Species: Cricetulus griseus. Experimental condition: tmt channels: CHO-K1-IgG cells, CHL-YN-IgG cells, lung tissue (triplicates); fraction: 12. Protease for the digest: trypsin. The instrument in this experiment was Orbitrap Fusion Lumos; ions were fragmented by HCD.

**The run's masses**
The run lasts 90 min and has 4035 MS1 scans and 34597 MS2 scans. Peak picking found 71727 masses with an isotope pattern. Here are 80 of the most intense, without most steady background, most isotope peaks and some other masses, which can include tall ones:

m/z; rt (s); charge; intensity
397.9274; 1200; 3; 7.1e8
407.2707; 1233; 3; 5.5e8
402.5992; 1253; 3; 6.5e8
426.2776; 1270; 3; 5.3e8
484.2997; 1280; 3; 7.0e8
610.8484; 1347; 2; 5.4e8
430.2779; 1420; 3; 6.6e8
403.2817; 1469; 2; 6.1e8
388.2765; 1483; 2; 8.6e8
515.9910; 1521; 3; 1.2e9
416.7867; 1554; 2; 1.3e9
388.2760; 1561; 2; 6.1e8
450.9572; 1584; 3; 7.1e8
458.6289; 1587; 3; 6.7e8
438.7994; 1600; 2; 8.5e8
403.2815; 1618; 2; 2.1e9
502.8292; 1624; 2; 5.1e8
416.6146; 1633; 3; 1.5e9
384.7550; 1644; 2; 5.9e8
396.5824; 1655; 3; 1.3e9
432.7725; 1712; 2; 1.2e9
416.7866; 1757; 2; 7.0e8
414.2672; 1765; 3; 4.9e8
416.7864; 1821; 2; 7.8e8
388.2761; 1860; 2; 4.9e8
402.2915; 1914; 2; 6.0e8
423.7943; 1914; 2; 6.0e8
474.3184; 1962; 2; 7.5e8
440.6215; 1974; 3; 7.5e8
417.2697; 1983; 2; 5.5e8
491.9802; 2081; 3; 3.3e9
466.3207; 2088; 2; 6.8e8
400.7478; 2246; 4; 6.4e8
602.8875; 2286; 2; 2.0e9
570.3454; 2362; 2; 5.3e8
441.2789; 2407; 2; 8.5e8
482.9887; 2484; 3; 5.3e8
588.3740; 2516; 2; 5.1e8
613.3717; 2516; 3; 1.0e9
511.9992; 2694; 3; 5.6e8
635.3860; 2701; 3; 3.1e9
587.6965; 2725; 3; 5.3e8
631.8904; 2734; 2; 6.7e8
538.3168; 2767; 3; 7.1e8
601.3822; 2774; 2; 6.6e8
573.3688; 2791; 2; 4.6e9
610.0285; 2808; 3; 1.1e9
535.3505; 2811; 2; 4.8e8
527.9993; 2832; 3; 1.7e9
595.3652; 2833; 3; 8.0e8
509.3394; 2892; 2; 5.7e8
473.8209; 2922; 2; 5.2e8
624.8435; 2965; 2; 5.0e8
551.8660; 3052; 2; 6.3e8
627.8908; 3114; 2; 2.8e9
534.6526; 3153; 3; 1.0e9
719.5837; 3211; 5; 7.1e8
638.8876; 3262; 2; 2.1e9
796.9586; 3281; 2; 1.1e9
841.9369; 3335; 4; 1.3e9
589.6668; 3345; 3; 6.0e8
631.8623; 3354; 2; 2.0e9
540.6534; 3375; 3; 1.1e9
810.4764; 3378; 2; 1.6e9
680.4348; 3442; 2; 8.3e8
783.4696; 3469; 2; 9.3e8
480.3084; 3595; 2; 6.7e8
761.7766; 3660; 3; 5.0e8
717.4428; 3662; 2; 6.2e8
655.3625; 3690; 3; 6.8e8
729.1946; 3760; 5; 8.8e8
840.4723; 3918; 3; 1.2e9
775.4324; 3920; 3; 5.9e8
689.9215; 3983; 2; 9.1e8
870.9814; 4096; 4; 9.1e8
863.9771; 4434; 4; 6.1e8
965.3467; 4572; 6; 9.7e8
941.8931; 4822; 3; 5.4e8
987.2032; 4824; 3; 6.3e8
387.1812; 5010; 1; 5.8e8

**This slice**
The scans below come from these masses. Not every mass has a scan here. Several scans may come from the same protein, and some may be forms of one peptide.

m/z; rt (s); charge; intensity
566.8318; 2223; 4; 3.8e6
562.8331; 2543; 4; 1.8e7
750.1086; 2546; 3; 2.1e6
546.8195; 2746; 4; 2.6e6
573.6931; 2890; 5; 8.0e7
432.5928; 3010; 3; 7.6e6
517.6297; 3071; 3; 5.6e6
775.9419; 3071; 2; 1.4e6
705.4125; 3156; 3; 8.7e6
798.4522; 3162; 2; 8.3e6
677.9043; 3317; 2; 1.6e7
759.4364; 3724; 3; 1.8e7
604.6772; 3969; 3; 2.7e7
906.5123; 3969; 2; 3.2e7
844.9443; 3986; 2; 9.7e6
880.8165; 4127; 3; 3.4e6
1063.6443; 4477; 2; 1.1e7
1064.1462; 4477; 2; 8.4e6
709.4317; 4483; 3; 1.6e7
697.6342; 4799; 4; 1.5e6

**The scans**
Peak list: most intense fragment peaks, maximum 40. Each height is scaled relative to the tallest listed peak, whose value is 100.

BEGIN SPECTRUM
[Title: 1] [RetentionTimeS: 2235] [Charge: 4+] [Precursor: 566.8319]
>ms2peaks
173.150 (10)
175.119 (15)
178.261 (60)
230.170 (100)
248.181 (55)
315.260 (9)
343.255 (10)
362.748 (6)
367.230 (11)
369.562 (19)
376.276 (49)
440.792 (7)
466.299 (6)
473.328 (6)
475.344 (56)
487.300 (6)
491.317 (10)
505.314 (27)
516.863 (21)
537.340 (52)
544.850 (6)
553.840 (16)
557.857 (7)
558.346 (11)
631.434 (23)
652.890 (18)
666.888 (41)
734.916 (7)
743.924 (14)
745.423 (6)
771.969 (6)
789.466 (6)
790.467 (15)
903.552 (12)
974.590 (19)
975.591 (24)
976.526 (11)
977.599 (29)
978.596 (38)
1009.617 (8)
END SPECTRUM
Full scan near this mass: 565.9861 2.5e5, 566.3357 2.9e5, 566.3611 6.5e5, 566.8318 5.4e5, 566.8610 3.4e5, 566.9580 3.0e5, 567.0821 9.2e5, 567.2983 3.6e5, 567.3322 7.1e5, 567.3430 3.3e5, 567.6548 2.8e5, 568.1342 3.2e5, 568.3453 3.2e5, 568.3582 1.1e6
Assignments: 230.170 -> tag ion | 475.344 -> y_2 | 376.276 -> y_1 | 666.888 -> b_8++ | 505.314 -> b_5++ | 631.434 -> y_4 | 369.562 -> b_6+++ | 553.840 -> b_6++ | 743.924 -> b_10++ | 367.230 -> b_1 | 1009.617 -> b_5 | 440.792 -> b_4++ | 734.916 -> b_10-H2O++ | 466.299 -> b_2
First choice: [+229.1629]-HVGK[+229.1629]EPPEPGM[+15.9949]GVVK[+229.1629] (confidence 99%)
From: Phosphoribosylformylglycinamidine synthase (Pfas, A0A8C2QDY9)

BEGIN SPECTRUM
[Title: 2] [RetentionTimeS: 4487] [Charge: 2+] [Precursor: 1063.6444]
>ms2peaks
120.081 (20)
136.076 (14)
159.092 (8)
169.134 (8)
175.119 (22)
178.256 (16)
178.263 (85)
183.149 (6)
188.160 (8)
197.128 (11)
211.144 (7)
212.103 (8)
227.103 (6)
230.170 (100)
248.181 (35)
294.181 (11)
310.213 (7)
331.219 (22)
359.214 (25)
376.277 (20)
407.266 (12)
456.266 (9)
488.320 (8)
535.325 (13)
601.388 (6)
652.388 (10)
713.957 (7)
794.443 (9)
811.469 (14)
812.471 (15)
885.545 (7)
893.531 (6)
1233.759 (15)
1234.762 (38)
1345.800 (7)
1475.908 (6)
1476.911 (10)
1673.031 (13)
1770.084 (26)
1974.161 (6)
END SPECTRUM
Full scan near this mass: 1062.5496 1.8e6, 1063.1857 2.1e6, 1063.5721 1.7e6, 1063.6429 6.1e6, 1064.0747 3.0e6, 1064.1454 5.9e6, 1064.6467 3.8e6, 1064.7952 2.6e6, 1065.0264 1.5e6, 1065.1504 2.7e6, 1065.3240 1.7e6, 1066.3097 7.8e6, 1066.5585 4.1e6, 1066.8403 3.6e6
Assignments: 230.170 -> tag ion | 359.214 -> b_1 | 331.219 -> a_1 | 175.119 -> y_1 | 1233.759 -> y_11 | 811.469 -> y_7 | 535.325 -> internal PPVLQ | 407.266 -> internal PPVL | 294.181 -> internal PPV | 652.388 -> b_4 | 456.266 -> b_2 | 794.443 -> y_7-NH3 | 488.320 -> y_4 | 310.213 -> internal PVL | 893.531 -> b_6
First choice: [+229.1629]-EPPVLQPLVLPPELSIR (confidence 90%)
From: Phosphoribosylformylglycinamidine synthase (Pfas, A0A8C2QDY9)

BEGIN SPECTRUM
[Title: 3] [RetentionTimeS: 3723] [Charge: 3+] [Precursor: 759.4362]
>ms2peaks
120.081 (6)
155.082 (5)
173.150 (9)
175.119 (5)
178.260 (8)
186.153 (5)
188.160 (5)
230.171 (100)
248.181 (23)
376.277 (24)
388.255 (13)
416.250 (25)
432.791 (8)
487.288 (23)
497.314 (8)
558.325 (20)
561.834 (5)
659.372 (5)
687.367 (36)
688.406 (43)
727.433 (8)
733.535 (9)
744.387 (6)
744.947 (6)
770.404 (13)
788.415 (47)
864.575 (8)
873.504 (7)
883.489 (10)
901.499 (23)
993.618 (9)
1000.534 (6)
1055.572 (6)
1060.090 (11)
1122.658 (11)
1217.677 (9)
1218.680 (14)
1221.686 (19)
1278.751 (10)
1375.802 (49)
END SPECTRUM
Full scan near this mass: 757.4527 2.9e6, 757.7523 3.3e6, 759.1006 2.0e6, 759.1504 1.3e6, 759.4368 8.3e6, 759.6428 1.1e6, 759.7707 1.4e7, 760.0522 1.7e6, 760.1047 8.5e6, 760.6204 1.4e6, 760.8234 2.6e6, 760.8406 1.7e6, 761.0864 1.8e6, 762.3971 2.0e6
Assignments: 230.171 -> tag ion | 1375.802 -> y_8 | 788.415 -> b_5 | 688.406 -> y_8++ | 687.367 -> b_4 | 416.250 -> b_1 | 376.277 -> y_1 | 487.288 -> b_2 | 901.499 -> b_6 | 558.325 -> b_3 | 770.404 -> b_5-H2O | 388.255 -> a_1 | 1122.658 -> y_5 | 1278.751 -> y_7 | 883.489 -> b_6-H2O | 733.535 -> y_2 | 993.618 -> y_4 | 864.575 -> y_3 | 497.314 -> y_4++ | 432.791 -> y_3++ | 873.504 -> a_6 | 744.947 -> y_9++ | 1055.572 -> b_8 | 659.372 -> a_4 | 561.834 -> y_5++ | 155.082 -> internal PG
First choice: [+229.1629]-WAAETLPGVEEMK[+229.1629]K[+229.1629] (confidence 99%)
From: Phosphoribosylformylglycinamidine synthase (Pfas, A0A8C2QDY9)

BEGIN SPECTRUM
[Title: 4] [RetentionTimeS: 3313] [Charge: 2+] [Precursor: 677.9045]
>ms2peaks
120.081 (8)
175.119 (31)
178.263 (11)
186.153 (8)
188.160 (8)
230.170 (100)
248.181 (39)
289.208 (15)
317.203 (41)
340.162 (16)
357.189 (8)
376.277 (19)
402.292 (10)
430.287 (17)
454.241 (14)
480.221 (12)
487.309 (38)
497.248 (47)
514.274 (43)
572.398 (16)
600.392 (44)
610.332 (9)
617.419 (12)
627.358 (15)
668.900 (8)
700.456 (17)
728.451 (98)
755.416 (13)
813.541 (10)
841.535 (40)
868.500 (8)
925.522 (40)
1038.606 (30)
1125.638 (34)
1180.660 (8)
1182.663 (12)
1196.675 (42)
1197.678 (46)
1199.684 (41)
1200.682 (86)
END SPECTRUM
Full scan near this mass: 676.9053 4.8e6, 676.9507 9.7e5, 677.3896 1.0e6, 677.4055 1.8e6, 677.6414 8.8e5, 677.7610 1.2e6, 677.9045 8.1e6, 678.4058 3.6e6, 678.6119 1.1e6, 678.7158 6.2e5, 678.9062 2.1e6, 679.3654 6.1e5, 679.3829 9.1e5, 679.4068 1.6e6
Assignments: 230.170 -> tag ion | 728.451 -> b_5 | 497.248 -> y_5-NH3 | 600.392 -> b_4 | 514.274 -> y_5 | 317.203 -> b_1 | 925.522 -> y_9 | 841.535 -> b_6 | 487.309 -> b_3 | 175.119 -> y_1 | 1038.606 -> y_10 | 700.456 -> a_5 | 430.287 -> b_2 | 340.162 -> internal PGGQ | 572.398 -> a_4 | 289.208 -> a_1 | 627.358 -> y_6 | 755.416 -> y_7 | 813.541 -> a_6 | 402.292 -> a_2 | 610.332 -> y_6-NH3 | 868.500 -> y_8 | 668.900 -> precursor-H2O++
First choice: [+229.1629]-SLGLQLPGGQR (confidence 99%)
From: Phosphoribosylformylglycinamidine synthase (Pfas, A0A8C2QDY9)

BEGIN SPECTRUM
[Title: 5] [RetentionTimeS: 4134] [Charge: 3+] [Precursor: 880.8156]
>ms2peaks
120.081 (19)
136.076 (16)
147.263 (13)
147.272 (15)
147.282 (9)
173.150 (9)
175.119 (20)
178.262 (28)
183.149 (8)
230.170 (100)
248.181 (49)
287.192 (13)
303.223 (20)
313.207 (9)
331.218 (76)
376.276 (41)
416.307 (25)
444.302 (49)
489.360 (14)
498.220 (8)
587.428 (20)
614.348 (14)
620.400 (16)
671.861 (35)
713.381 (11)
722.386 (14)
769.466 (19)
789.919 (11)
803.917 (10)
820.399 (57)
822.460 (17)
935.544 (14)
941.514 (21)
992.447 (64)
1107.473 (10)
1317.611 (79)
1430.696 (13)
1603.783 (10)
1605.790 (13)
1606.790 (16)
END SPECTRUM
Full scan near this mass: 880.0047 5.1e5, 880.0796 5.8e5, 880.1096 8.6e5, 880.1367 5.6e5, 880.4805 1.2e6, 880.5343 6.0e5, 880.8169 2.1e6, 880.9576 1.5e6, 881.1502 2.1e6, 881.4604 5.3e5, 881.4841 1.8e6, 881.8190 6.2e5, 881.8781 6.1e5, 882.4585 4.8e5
Assignments: 230.170 -> tag ion | 376.276 -> y_1 | 671.861 -> b_8++ | 587.428 -> b_1 | 822.460 -> y_5 | 136.076 -> Y immonium | 620.400 -> y_3 | 722.386 -> b_9++ | 489.360 -> y_2 | 935.544 -> y_6 | 614.348 -> b_7++ | 713.381 -> b_9-H2O++ | 803.917 -> b_10++
First choice: [+229.1629]-K[+229.1629]PGQGWDDTYVLSDMLK[+229.1629] (confidence 99%)
From: eEF1A lysine and N-terminal methyltransferase (Mettl13, G3GZJ7)
Probably co-isolated: [+229.1629]-TIPIDGDFFSYTR (2+), giving 175.119 -> y_1 | 444.302 -> b_2 | 769.466 -> b_5 | 820.399 -> y_6 | 941.514 -> b_7 | 992.447 -> y_8 | 1107.473 -> y_9 | 1317.611 -> y_11 | 1430.696 -> y_12

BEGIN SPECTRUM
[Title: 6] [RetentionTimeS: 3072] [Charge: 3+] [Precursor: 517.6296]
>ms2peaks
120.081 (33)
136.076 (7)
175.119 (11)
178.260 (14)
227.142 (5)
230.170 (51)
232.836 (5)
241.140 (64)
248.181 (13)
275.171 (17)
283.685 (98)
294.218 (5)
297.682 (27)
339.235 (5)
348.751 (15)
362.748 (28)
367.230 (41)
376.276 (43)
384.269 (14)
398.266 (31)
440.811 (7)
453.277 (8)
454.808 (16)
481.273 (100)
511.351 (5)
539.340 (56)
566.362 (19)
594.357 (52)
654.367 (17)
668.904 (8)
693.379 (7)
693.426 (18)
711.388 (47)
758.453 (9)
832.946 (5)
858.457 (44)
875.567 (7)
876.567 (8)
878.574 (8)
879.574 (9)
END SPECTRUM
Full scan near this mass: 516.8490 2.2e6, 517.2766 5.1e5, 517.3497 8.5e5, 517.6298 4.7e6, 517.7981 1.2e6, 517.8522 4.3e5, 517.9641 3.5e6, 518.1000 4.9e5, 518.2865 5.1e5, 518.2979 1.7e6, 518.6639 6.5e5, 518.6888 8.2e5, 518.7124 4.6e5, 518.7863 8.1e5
Assignments: 481.273 -> b_2 | 241.140 -> b_2++ | 539.340 -> y_2 | 594.357 -> b_3 | 230.170 -> tag ion | 711.388 -> y_4 | 858.457 -> y_5 | 376.276 -> y_1 | 367.230 -> b_1 | 120.081 -> F immonium | 297.682 -> b_3++ | 566.362 -> a_3 | 693.426 -> b_4 | 654.367 -> y_3 | 453.277 -> a_2 | 136.076 -> Y immonium | 693.379 -> y_4-H2O | 339.235 -> a_1
First choice: [+229.1629]-HNIVFGDYK[+229.1629] (confidence 99%)
From: Pachytene checkpoint protein 2 homolog (Trip13, A0A8C2LH85)

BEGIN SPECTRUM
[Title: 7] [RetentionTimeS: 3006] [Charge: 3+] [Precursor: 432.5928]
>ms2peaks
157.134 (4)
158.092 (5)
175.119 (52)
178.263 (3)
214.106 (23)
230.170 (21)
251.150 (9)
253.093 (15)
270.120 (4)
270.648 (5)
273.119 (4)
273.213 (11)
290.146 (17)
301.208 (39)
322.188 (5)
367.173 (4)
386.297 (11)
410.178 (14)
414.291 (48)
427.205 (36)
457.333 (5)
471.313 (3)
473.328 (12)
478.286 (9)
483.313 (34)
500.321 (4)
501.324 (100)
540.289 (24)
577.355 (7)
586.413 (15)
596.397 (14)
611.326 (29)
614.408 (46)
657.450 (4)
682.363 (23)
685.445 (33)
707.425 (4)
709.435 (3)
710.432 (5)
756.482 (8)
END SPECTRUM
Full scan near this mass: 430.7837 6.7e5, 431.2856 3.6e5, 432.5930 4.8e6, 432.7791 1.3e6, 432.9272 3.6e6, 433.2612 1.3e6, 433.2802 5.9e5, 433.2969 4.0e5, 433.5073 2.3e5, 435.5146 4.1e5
Assignments: 501.324 -> b_3 | 175.119 -> y_1 | 414.291 -> b_2 | 614.408 -> b_4 | 301.208 -> b_1 | 427.205 -> y_3 | 483.313 -> b_3-H2O | 685.445 -> b_5 | 611.326 -> y_5 | 540.289 -> y_4 | 214.106 -> y_3++ | 682.363 -> y_6 | 230.170 -> tag ion | 290.146 -> y_2 | 586.413 -> a_4 | 253.093 -> internal HD | 596.397 -> b_4-H2O | 410.178 -> y_3-NH3 | 473.328 -> a_3 | 386.297 -> a_2 | 273.213 -> a_1 | 251.150 -> internal LH | 756.482 -> b_6 | 270.648 -> y_4++ | 158.092 -> y_1-NH3 | 322.188 -> internal ALH | 657.450 -> a_5 | 273.119 -> y_2-NH3
First choice: [+229.1629]-AISLAALHDR (confidence 99%)
From: Phosphoribosylformylglycinamidine synthase (Pfas, A0A8C2QDY9)

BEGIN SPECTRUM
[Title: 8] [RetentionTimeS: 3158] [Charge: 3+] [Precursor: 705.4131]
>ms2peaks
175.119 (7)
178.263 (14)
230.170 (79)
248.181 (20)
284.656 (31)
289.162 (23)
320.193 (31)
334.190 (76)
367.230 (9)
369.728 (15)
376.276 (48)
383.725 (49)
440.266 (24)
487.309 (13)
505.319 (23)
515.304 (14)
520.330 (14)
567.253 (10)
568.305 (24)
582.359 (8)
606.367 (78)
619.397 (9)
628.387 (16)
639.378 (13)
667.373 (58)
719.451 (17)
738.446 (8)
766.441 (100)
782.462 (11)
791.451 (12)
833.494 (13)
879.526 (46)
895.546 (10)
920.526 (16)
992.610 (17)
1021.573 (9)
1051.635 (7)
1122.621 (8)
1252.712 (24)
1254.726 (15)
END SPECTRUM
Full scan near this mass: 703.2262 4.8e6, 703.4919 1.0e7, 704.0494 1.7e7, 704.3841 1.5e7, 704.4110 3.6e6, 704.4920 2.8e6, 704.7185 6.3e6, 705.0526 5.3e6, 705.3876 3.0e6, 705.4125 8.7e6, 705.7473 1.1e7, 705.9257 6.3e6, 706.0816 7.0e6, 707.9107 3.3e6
Assignments: 766.441 -> b_5 | 230.170 -> tag ion | 606.367 -> y_3 | 334.190 -> b_4++ | 667.373 -> b_4 | 383.725 -> b_5++ | 376.276 -> y_1 | 879.526 -> b_6 | 284.656 -> b_3++ | 440.266 -> b_6++ | 568.305 -> b_3 | 505.319 -> y_2 | 992.610 -> b_7 | 719.451 -> y_4 | 920.526 -> y_6 | 833.494 -> y_5 | 639.378 -> a_4 | 487.309 -> y_2-H2O | 1021.573 -> y_7 | 367.230 -> b_1 | 738.446 -> a_5 | 1122.621 -> y_8
First choice: [+229.1629]-HSNVVILTTSNITEK[+229.1629] (confidence 99%)
From: Pachytene checkpoint protein 2 homolog (Trip13, A0A8C2LH85)

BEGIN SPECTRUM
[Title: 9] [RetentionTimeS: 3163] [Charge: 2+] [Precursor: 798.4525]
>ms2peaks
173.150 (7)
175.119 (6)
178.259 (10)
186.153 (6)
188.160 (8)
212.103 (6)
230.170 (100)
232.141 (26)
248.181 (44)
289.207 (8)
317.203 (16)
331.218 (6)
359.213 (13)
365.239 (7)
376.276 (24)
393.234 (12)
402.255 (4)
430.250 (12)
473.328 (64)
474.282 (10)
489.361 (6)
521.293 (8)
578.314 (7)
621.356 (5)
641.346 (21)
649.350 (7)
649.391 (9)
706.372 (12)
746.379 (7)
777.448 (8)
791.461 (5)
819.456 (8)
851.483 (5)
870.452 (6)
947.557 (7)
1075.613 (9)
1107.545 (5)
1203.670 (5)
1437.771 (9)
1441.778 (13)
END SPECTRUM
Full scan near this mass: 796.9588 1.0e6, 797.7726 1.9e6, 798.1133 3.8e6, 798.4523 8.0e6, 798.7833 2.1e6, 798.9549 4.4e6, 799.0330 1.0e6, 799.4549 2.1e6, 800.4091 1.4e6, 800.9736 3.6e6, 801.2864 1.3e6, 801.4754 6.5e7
Assignments: 230.170 -> tag ion | 376.276 -> y_1 | 706.372 -> b_5 | 393.234 -> b_1 | 474.282 -> y_6++ | 649.391 -> y_3 | 1075.613 -> y_8 | 521.293 -> b_2 | 819.456 -> b_6 | 777.448 -> y_4 | 947.557 -> y_6 | 365.239 -> a_1 | 649.350 -> b_4 | 578.314 -> b_3 | 489.361 -> y_2 | 791.461 -> a_6 | 621.356 -> a_4 | 1203.670 -> y_9 | 1107.545 -> b_8
First choice: [+229.1629]-YQGAGLQC[+57.0215]LK[+229.1629] (confidence 99%)
From: Phosphoribosylformylglycinamidine synthase (Pfas, A0A8C2QDY9)

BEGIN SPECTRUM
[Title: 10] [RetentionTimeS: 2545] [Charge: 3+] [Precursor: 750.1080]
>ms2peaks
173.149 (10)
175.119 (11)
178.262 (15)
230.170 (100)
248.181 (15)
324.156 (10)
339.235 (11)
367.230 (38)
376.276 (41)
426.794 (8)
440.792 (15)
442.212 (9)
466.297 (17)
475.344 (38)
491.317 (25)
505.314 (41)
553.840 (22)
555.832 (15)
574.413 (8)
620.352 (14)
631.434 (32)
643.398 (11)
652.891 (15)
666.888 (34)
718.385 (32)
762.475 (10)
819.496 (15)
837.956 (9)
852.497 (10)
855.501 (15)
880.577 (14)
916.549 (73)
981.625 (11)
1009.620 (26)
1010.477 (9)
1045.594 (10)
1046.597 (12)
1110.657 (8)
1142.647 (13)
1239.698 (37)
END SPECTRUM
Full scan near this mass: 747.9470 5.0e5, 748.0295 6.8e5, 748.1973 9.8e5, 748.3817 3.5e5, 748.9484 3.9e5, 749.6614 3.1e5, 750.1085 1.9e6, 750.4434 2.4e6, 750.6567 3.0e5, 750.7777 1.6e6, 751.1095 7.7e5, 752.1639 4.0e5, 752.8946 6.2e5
Relative to scan 1, this peptide measures about 16.00 Da lighter. Recurring here: scan 1's b_4++, b_5, b_5++, b_6++, b_8++, y_1, y_2 and y_4.
Assignments: 230.170 -> tag ion | 916.549 -> y_7 | 376.276 -> y_1 | 505.314 -> b_5++ | 367.230 -> b_1 | 475.344 -> y_2 | 1239.698 -> y_10 | 666.888 -> b_8++ | 631.434 -> y_4 | 1009.620 -> b_5 | 553.840 -> b_6++ | 466.297 -> b_2 | 819.496 -> y_6 | 440.792 -> b_4++ | 620.352 -> y_10++ | 880.577 -> b_4 | 1142.647 -> y_9 | 981.625 -> a_5 | 643.398 -> internal VGK[+229.1629]E | 339.235 -> a_1 | 324.156 -> internal EPP | 762.475 -> y_5 | 1045.594 -> y_8 | 442.212 -> internal PGMGV | 837.956 -> b_12++ | 574.413 -> y_3
First choice: [+229.1629]-HVGK[+229.1629]EPPEPGMGVVK[+229.1629] (confidence 99%)
From: Phosphoribosylformylglycinamidine synthase (Pfas, A0A8C2QDY9)

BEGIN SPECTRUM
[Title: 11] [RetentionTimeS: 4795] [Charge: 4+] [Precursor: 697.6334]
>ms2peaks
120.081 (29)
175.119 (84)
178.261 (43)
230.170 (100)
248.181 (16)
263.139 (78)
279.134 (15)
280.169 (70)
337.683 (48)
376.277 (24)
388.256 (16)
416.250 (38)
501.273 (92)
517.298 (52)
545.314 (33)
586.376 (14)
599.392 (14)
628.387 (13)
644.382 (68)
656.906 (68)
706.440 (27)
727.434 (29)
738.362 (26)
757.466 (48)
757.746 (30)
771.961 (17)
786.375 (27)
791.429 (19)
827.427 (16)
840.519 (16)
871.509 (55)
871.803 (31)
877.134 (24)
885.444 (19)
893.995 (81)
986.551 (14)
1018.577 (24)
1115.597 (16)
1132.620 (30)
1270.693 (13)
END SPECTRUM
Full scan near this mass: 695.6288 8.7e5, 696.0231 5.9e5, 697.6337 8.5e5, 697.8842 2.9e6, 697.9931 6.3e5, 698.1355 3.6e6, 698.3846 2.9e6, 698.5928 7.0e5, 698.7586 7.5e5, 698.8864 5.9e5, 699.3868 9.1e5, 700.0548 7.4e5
Assignments: 230.170 -> tag ion | 501.273 -> y_8++ | 175.119 -> y_1 | 893.995 -> b_11++ | 280.169 -> y_4++ | 656.906 -> b_7++ | 517.298 -> b_2 | 337.683 -> y_5++ | 416.250 -> b_1 | 871.803 -> b_18+++ | 757.746 -> y_17+++ | 727.434 -> b_4 | 706.440 -> b_8++ | 786.375 -> y_6-NH3 | 738.362 -> y_12++ | 885.444 -> y_7-NH3 | 791.429 -> y_18+++ | 771.961 -> b_9++ | 388.256 -> a_1 | 840.519 -> b_5 | 599.392 -> b_6++ | 586.376 -> internal IK[+229.1629]D
First choice: [+229.1629]-WTPIIK[+229.1629]DVMEDVVEDRLDR (confidence 99%)
From: Syntaxin-binding protein 2 (H671_4g12600, A0A061I6B8)

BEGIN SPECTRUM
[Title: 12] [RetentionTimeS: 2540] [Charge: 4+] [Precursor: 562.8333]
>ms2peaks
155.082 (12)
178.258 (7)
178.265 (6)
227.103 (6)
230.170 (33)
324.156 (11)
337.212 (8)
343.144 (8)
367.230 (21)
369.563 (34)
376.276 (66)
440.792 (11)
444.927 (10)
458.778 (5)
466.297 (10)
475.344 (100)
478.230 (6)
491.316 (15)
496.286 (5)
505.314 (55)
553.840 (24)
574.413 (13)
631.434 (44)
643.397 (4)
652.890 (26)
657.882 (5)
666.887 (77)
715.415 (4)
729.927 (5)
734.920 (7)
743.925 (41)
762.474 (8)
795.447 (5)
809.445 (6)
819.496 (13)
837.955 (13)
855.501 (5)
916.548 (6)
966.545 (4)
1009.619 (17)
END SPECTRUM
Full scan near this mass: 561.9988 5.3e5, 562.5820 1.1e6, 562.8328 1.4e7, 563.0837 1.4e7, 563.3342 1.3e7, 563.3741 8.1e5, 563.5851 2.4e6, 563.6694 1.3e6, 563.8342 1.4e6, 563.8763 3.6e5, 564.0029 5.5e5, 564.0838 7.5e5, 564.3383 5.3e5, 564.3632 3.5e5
The same neutral mass as scan 10, in a different charge state and at about the same time. The peaks in common include that scan's b_12++, y_1, y_2, y_3, y_4, y_5, y_6 and y_7.
Assignments: 475.344 -> y_2 | 666.887 -> b_8++ | 376.276 -> y_1 | 505.314 -> b_5++ | 631.434 -> y_4 | 743.925 -> b_10++ | 369.563 -> b_6+++ | 230.170 -> tag ion | 553.840 -> b_6++ | 367.230 -> b_1 | 1009.619 -> b_5 | 574.413 -> y_3 | 837.955 -> b_12++ | 819.496 -> y_6 | 155.082 -> internal PG | 324.156 -> internal EPP | 440.792 -> b_4++ | 444.927 -> b_8+++ | 466.297 -> b_2 | 343.144 -> internal PGMG | 762.474 -> y_5 | 337.212 -> b_5+++ | 734.920 -> b_10-H2O++ | 809.445 -> b_11++ | 916.548 -> y_7 | 478.230 -> internal PPEPG | 227.103 -> internal EP | 496.286 -> b_10+++ | 458.778 -> y_7++ | 657.882 -> b_8-H2O++ | 715.415 -> b_9++ | 643.397 -> internal VGK[+229.1629]E
First choice: [+229.1629]-HVGK[+229.1629]EPPEPGMGVVK[+229.1629] (confidence 99%)
From: Phosphoribosylformylglycinamidine synthase (Pfas, A0A8C2QDY9)

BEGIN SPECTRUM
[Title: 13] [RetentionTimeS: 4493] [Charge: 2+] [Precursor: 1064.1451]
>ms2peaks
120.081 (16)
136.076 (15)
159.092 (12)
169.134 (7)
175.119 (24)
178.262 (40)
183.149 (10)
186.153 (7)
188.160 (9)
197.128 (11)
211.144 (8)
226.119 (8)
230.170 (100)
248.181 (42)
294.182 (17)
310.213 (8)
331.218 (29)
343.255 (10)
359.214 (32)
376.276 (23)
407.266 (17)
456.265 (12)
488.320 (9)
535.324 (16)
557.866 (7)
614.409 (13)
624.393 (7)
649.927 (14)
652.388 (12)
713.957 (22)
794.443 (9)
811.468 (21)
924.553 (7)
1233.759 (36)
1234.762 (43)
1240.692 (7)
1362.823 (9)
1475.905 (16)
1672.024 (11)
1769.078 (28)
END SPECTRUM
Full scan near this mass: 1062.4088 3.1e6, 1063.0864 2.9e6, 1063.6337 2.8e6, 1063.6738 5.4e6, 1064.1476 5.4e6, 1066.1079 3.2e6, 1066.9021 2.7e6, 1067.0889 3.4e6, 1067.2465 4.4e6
Assignments: 230.170 -> tag ion | 1234.762 -> y_11 isotope | 1233.759 -> y_11 | 359.214 -> b_1 | 331.218 -> a_1 | 175.119 -> y_1 | 811.468 -> y_7 | 294.182 -> internal PPV | 407.266 -> internal PPVL | 535.324 -> internal PPVLQ | 652.388 -> b_4 | 456.265 -> b_2 | 794.443 -> y_7-NH3 | 488.320 -> y_4 | 310.213 -> internal PVL | 624.393 -> a_4 | 924.553 -> y_8
First choice: [+229.1629]-EPPVLQPLVLPPELSIR with an M+1 precursor (confidence 80%) or [+229.1629]-EPPVLQ[+0.9840]PLVLPPELSIR (confidence 15%)
Deamidation and a 13C precursor both add about 1 Da.
From: Phosphoribosylformylglycinamidine synthase (Pfas, A0A8C2QDY9)

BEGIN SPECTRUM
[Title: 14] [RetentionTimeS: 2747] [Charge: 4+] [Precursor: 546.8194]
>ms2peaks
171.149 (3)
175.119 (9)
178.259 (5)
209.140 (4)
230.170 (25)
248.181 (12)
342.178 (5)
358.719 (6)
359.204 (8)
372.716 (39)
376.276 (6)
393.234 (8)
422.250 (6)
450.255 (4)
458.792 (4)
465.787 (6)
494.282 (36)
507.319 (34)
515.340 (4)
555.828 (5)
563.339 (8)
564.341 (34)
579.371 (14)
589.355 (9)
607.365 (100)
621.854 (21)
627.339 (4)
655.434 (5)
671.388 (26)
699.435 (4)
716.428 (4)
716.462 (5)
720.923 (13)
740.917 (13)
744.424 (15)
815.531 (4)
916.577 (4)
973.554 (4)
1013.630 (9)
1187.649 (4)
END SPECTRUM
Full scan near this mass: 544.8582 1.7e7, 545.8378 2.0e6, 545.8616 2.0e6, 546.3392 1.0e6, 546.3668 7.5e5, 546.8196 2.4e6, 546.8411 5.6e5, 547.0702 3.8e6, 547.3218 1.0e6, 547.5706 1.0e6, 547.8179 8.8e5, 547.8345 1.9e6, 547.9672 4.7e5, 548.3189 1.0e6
Assignments: 607.365 -> b_3 | 372.716 -> b_4++ | 494.282 -> b_2 | 507.319 -> y_7++ | 564.341 -> y_8++ | 671.388 -> y_10++ | 230.170 -> tag ion | 621.854 -> y_9++ | 744.424 -> b_4 | 579.371 -> a_3 | 720.923 -> y_11++ | 175.119 -> y_1 | 589.355 -> b_3-H2O | 1013.630 -> y_7 | 359.204 -> y_3 | 393.234 -> b_1 | 422.250 -> b_5++ | 342.178 -> y_3-NH3 | 555.828 -> y_8-NH3++ | 716.462 -> y_4 | 655.434 -> internal PTVK[+229.1629] | 716.428 -> a_4 | 458.792 -> y_6++ | 916.577 -> y_6 | 815.531 -> y_5 | 699.435 -> y_4-NH3
First choice: [+229.1629]-YTLHVVDNPTVK[+229.1629]PSR (confidence 99%)
From: eEF1A lysine and N-terminal methyltransferase (Mettl13, G3GZJ7)

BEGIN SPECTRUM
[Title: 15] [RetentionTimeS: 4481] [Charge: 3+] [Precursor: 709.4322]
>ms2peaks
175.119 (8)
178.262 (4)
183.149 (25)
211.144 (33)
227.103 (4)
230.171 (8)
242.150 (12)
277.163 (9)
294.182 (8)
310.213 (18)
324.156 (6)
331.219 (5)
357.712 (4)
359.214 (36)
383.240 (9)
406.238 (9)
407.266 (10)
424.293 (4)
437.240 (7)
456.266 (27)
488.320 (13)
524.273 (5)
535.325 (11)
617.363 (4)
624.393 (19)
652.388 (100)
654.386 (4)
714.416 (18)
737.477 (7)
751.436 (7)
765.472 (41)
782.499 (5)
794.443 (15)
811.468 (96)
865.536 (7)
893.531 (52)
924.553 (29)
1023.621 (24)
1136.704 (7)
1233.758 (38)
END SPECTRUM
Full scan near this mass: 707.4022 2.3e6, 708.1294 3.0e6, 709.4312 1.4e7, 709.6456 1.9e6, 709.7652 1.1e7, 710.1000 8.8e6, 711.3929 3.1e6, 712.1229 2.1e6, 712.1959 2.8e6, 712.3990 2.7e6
Same neutral mass as scan 2, at another charge and at about the same time. Recurring here: that scan's b_1, b_2, b_4, b_6, y_1, y_4, y_7 and y_11.
Assignments: 652.388 -> b_4 | 811.468 -> y_7 | 893.531 -> b_6 | 765.472 -> b_5 | 1233.758 -> y_11 | 359.214 -> b_1 | 211.144 -> internal PL | 924.553 -> y_8 | 456.266 -> b_2 | 183.149 -> internal PL-CO | 1023.621 -> y_9 | 624.393 -> a_4 | 310.213 -> internal PVL | 714.416 -> y_6 | 794.443 -> y_7-NH3 | 488.320 -> y_4 | 242.150 -> internal LQ | 535.325 -> internal PPVLQ | 407.266 -> internal PPVL | 406.238 -> y_7++ | 230.171 -> tag ion | 294.182 -> internal PPV | 175.119 -> y_1 | 737.477 -> a_5 | 865.536 -> a_6 | 1136.704 -> y_10 | 437.240 -> internal LPPE | 324.156 -> internal PPE | 331.219 -> a_1 | 524.273 -> internal PPELS | 227.103 -> internal PE | 357.712 -> y_6++ | 617.363 -> y_5
First choice: [+229.1629]-EPPVLQPLVLPPELSIR (confidence 99%)
From: Phosphoribosylformylglycinamidine synthase (Pfas, A0A8C2QDY9)

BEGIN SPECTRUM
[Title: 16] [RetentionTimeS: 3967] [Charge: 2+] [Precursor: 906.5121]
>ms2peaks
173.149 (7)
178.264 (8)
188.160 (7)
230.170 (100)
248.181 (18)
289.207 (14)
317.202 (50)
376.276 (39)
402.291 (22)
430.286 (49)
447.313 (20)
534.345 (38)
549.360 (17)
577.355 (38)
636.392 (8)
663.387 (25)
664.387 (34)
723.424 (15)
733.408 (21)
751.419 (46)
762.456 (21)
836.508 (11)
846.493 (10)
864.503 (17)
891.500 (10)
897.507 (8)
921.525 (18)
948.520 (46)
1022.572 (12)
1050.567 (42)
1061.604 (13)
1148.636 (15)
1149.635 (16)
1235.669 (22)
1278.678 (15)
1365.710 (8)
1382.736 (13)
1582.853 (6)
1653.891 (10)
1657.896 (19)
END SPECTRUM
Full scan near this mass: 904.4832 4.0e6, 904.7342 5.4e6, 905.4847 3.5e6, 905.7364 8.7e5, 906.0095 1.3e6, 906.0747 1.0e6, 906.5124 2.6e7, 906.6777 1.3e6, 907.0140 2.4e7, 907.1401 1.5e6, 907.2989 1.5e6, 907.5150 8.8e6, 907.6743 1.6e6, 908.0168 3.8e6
Assignments: 230.170 -> tag ion | 317.202 -> b_1 | 430.286 -> b_2 | 948.520 -> y_7 | 751.419 -> b_5 | 1050.567 -> b_8 | 376.276 -> y_1 | 577.355 -> b_3 | 534.345 -> y_3 | 664.387 -> b_4 | 663.387 -> y_4 | 1235.669 -> y_10 | 402.291 -> a_2 | 762.456 -> y_5 | 733.408 -> b_5-H2O | 447.313 -> y_2 | 921.525 -> b_7 | 549.360 -> a_3 | 864.503 -> b_6 | 1149.635 -> b_9 | 723.424 -> a_5 | 1148.636 -> y_9 | 1278.678 -> b_10 | 289.207 -> a_1 | 1382.736 -> y_11 | 1061.604 -> y_8 | 1022.572 -> a_8 | 836.508 -> a_6 | 846.493 -> b_6-H2O | 891.500 -> y_6 | 636.392 -> a_4 | 897.507 -> precursor-H2O++ | 1365.710 -> b_11
First choice: [+229.1629]-SLFSSIGEVESAK[+229.1629] (confidence 99%)
From: ELAV-like protein (I79_013537, G3HRR5)

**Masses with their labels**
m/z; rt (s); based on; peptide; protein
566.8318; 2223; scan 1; [+229.1629]-HVGK[+229.1629]EPPEPGM[+15.9949]GVVK[+229.1629]; Pfas
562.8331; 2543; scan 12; [+229.1629]-HVGK[+229.1629]EPPEPGMGVVK[+229.1629]; Pfas
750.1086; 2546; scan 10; [+229.1629]-HVGK[+229.1629]EPPEPGMGVVK[+229.1629]; Pfas
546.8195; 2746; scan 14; [+229.1629]-YTLHVVDNPTVK[+229.1629]PSR; Mettl13
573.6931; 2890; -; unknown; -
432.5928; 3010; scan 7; [+229.1629]-AISLAALHDR; Pfas
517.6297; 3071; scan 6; [+229.1629]-HNIVFGDYK[+229.1629]; Trip13
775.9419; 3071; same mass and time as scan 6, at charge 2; [+229.1629]-HNIVFGDYK[+229.1629]; Trip13
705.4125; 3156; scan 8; [+229.1629]-HSNVVILTTSNITEK[+229.1629]; Trip13
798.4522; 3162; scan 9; [+229.1629]-YQGAGLQC[+57.0215]LK[+229.1629]; Pfas
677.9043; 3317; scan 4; [+229.1629]-SLGLQLPGGQR; Pfas
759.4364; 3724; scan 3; [+229.1629]-WAAETLPGVEEMK[+229.1629]K[+229.1629]; Pfas
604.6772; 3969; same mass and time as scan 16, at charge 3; [+229.1629]-SLFSSIGEVESAK[+229.1629]; ELAV-like protein (G3HRR5)
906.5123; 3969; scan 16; [+229.1629]-SLFSSIGEVESAK[+229.1629]; ELAV-like protein (G3HRR5)
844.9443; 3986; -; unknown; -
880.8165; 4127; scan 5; [+229.1629]-K[+229.1629]PGQGWDDTYVLSDMLK[+229.1629]; Mettl13
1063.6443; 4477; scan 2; [+229.1629]-EPPVLQPLVLPPELSIR; Pfas
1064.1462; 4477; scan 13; [+229.1629]-EPPVLQPLVLPPELSIR with an M+1 precursor (uncertain); Pfas
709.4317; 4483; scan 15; [+229.1629]-EPPVLQPLVLPPELSIR; Pfas
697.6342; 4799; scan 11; [+229.1629]-WTPIIK[+229.1629]DVMEDVVEDRLDR; Syntaxin-binding protein 2 (A0A061I6B8)

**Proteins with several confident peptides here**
- Scans 1, 2, 3, 4, 7, 9, 10, 12, 13 and 15: 6 peptides of Phosphoribosylformylglycinamidine synthase (Pfas, A0A8C2QDY9). These scans cover residues 46-59, 139-148, 407-417, 437-451, 646-662 and 968-977 of its 1338 residues.
- Scans 5 and 14: 2 peptides of eEF1A lysine and N-terminal methyltransferase (Mettl13, G3GZJ7). These scans cover residues 282-296 and 678-694 of its 699 residues.
- Scans 6 and 8: 2 peptides of Pachytene checkpoint protein 2 homolog (Trip13, A0A8C2LH85). These scans cover residues 49-57 and 290-304 of its 432 residues.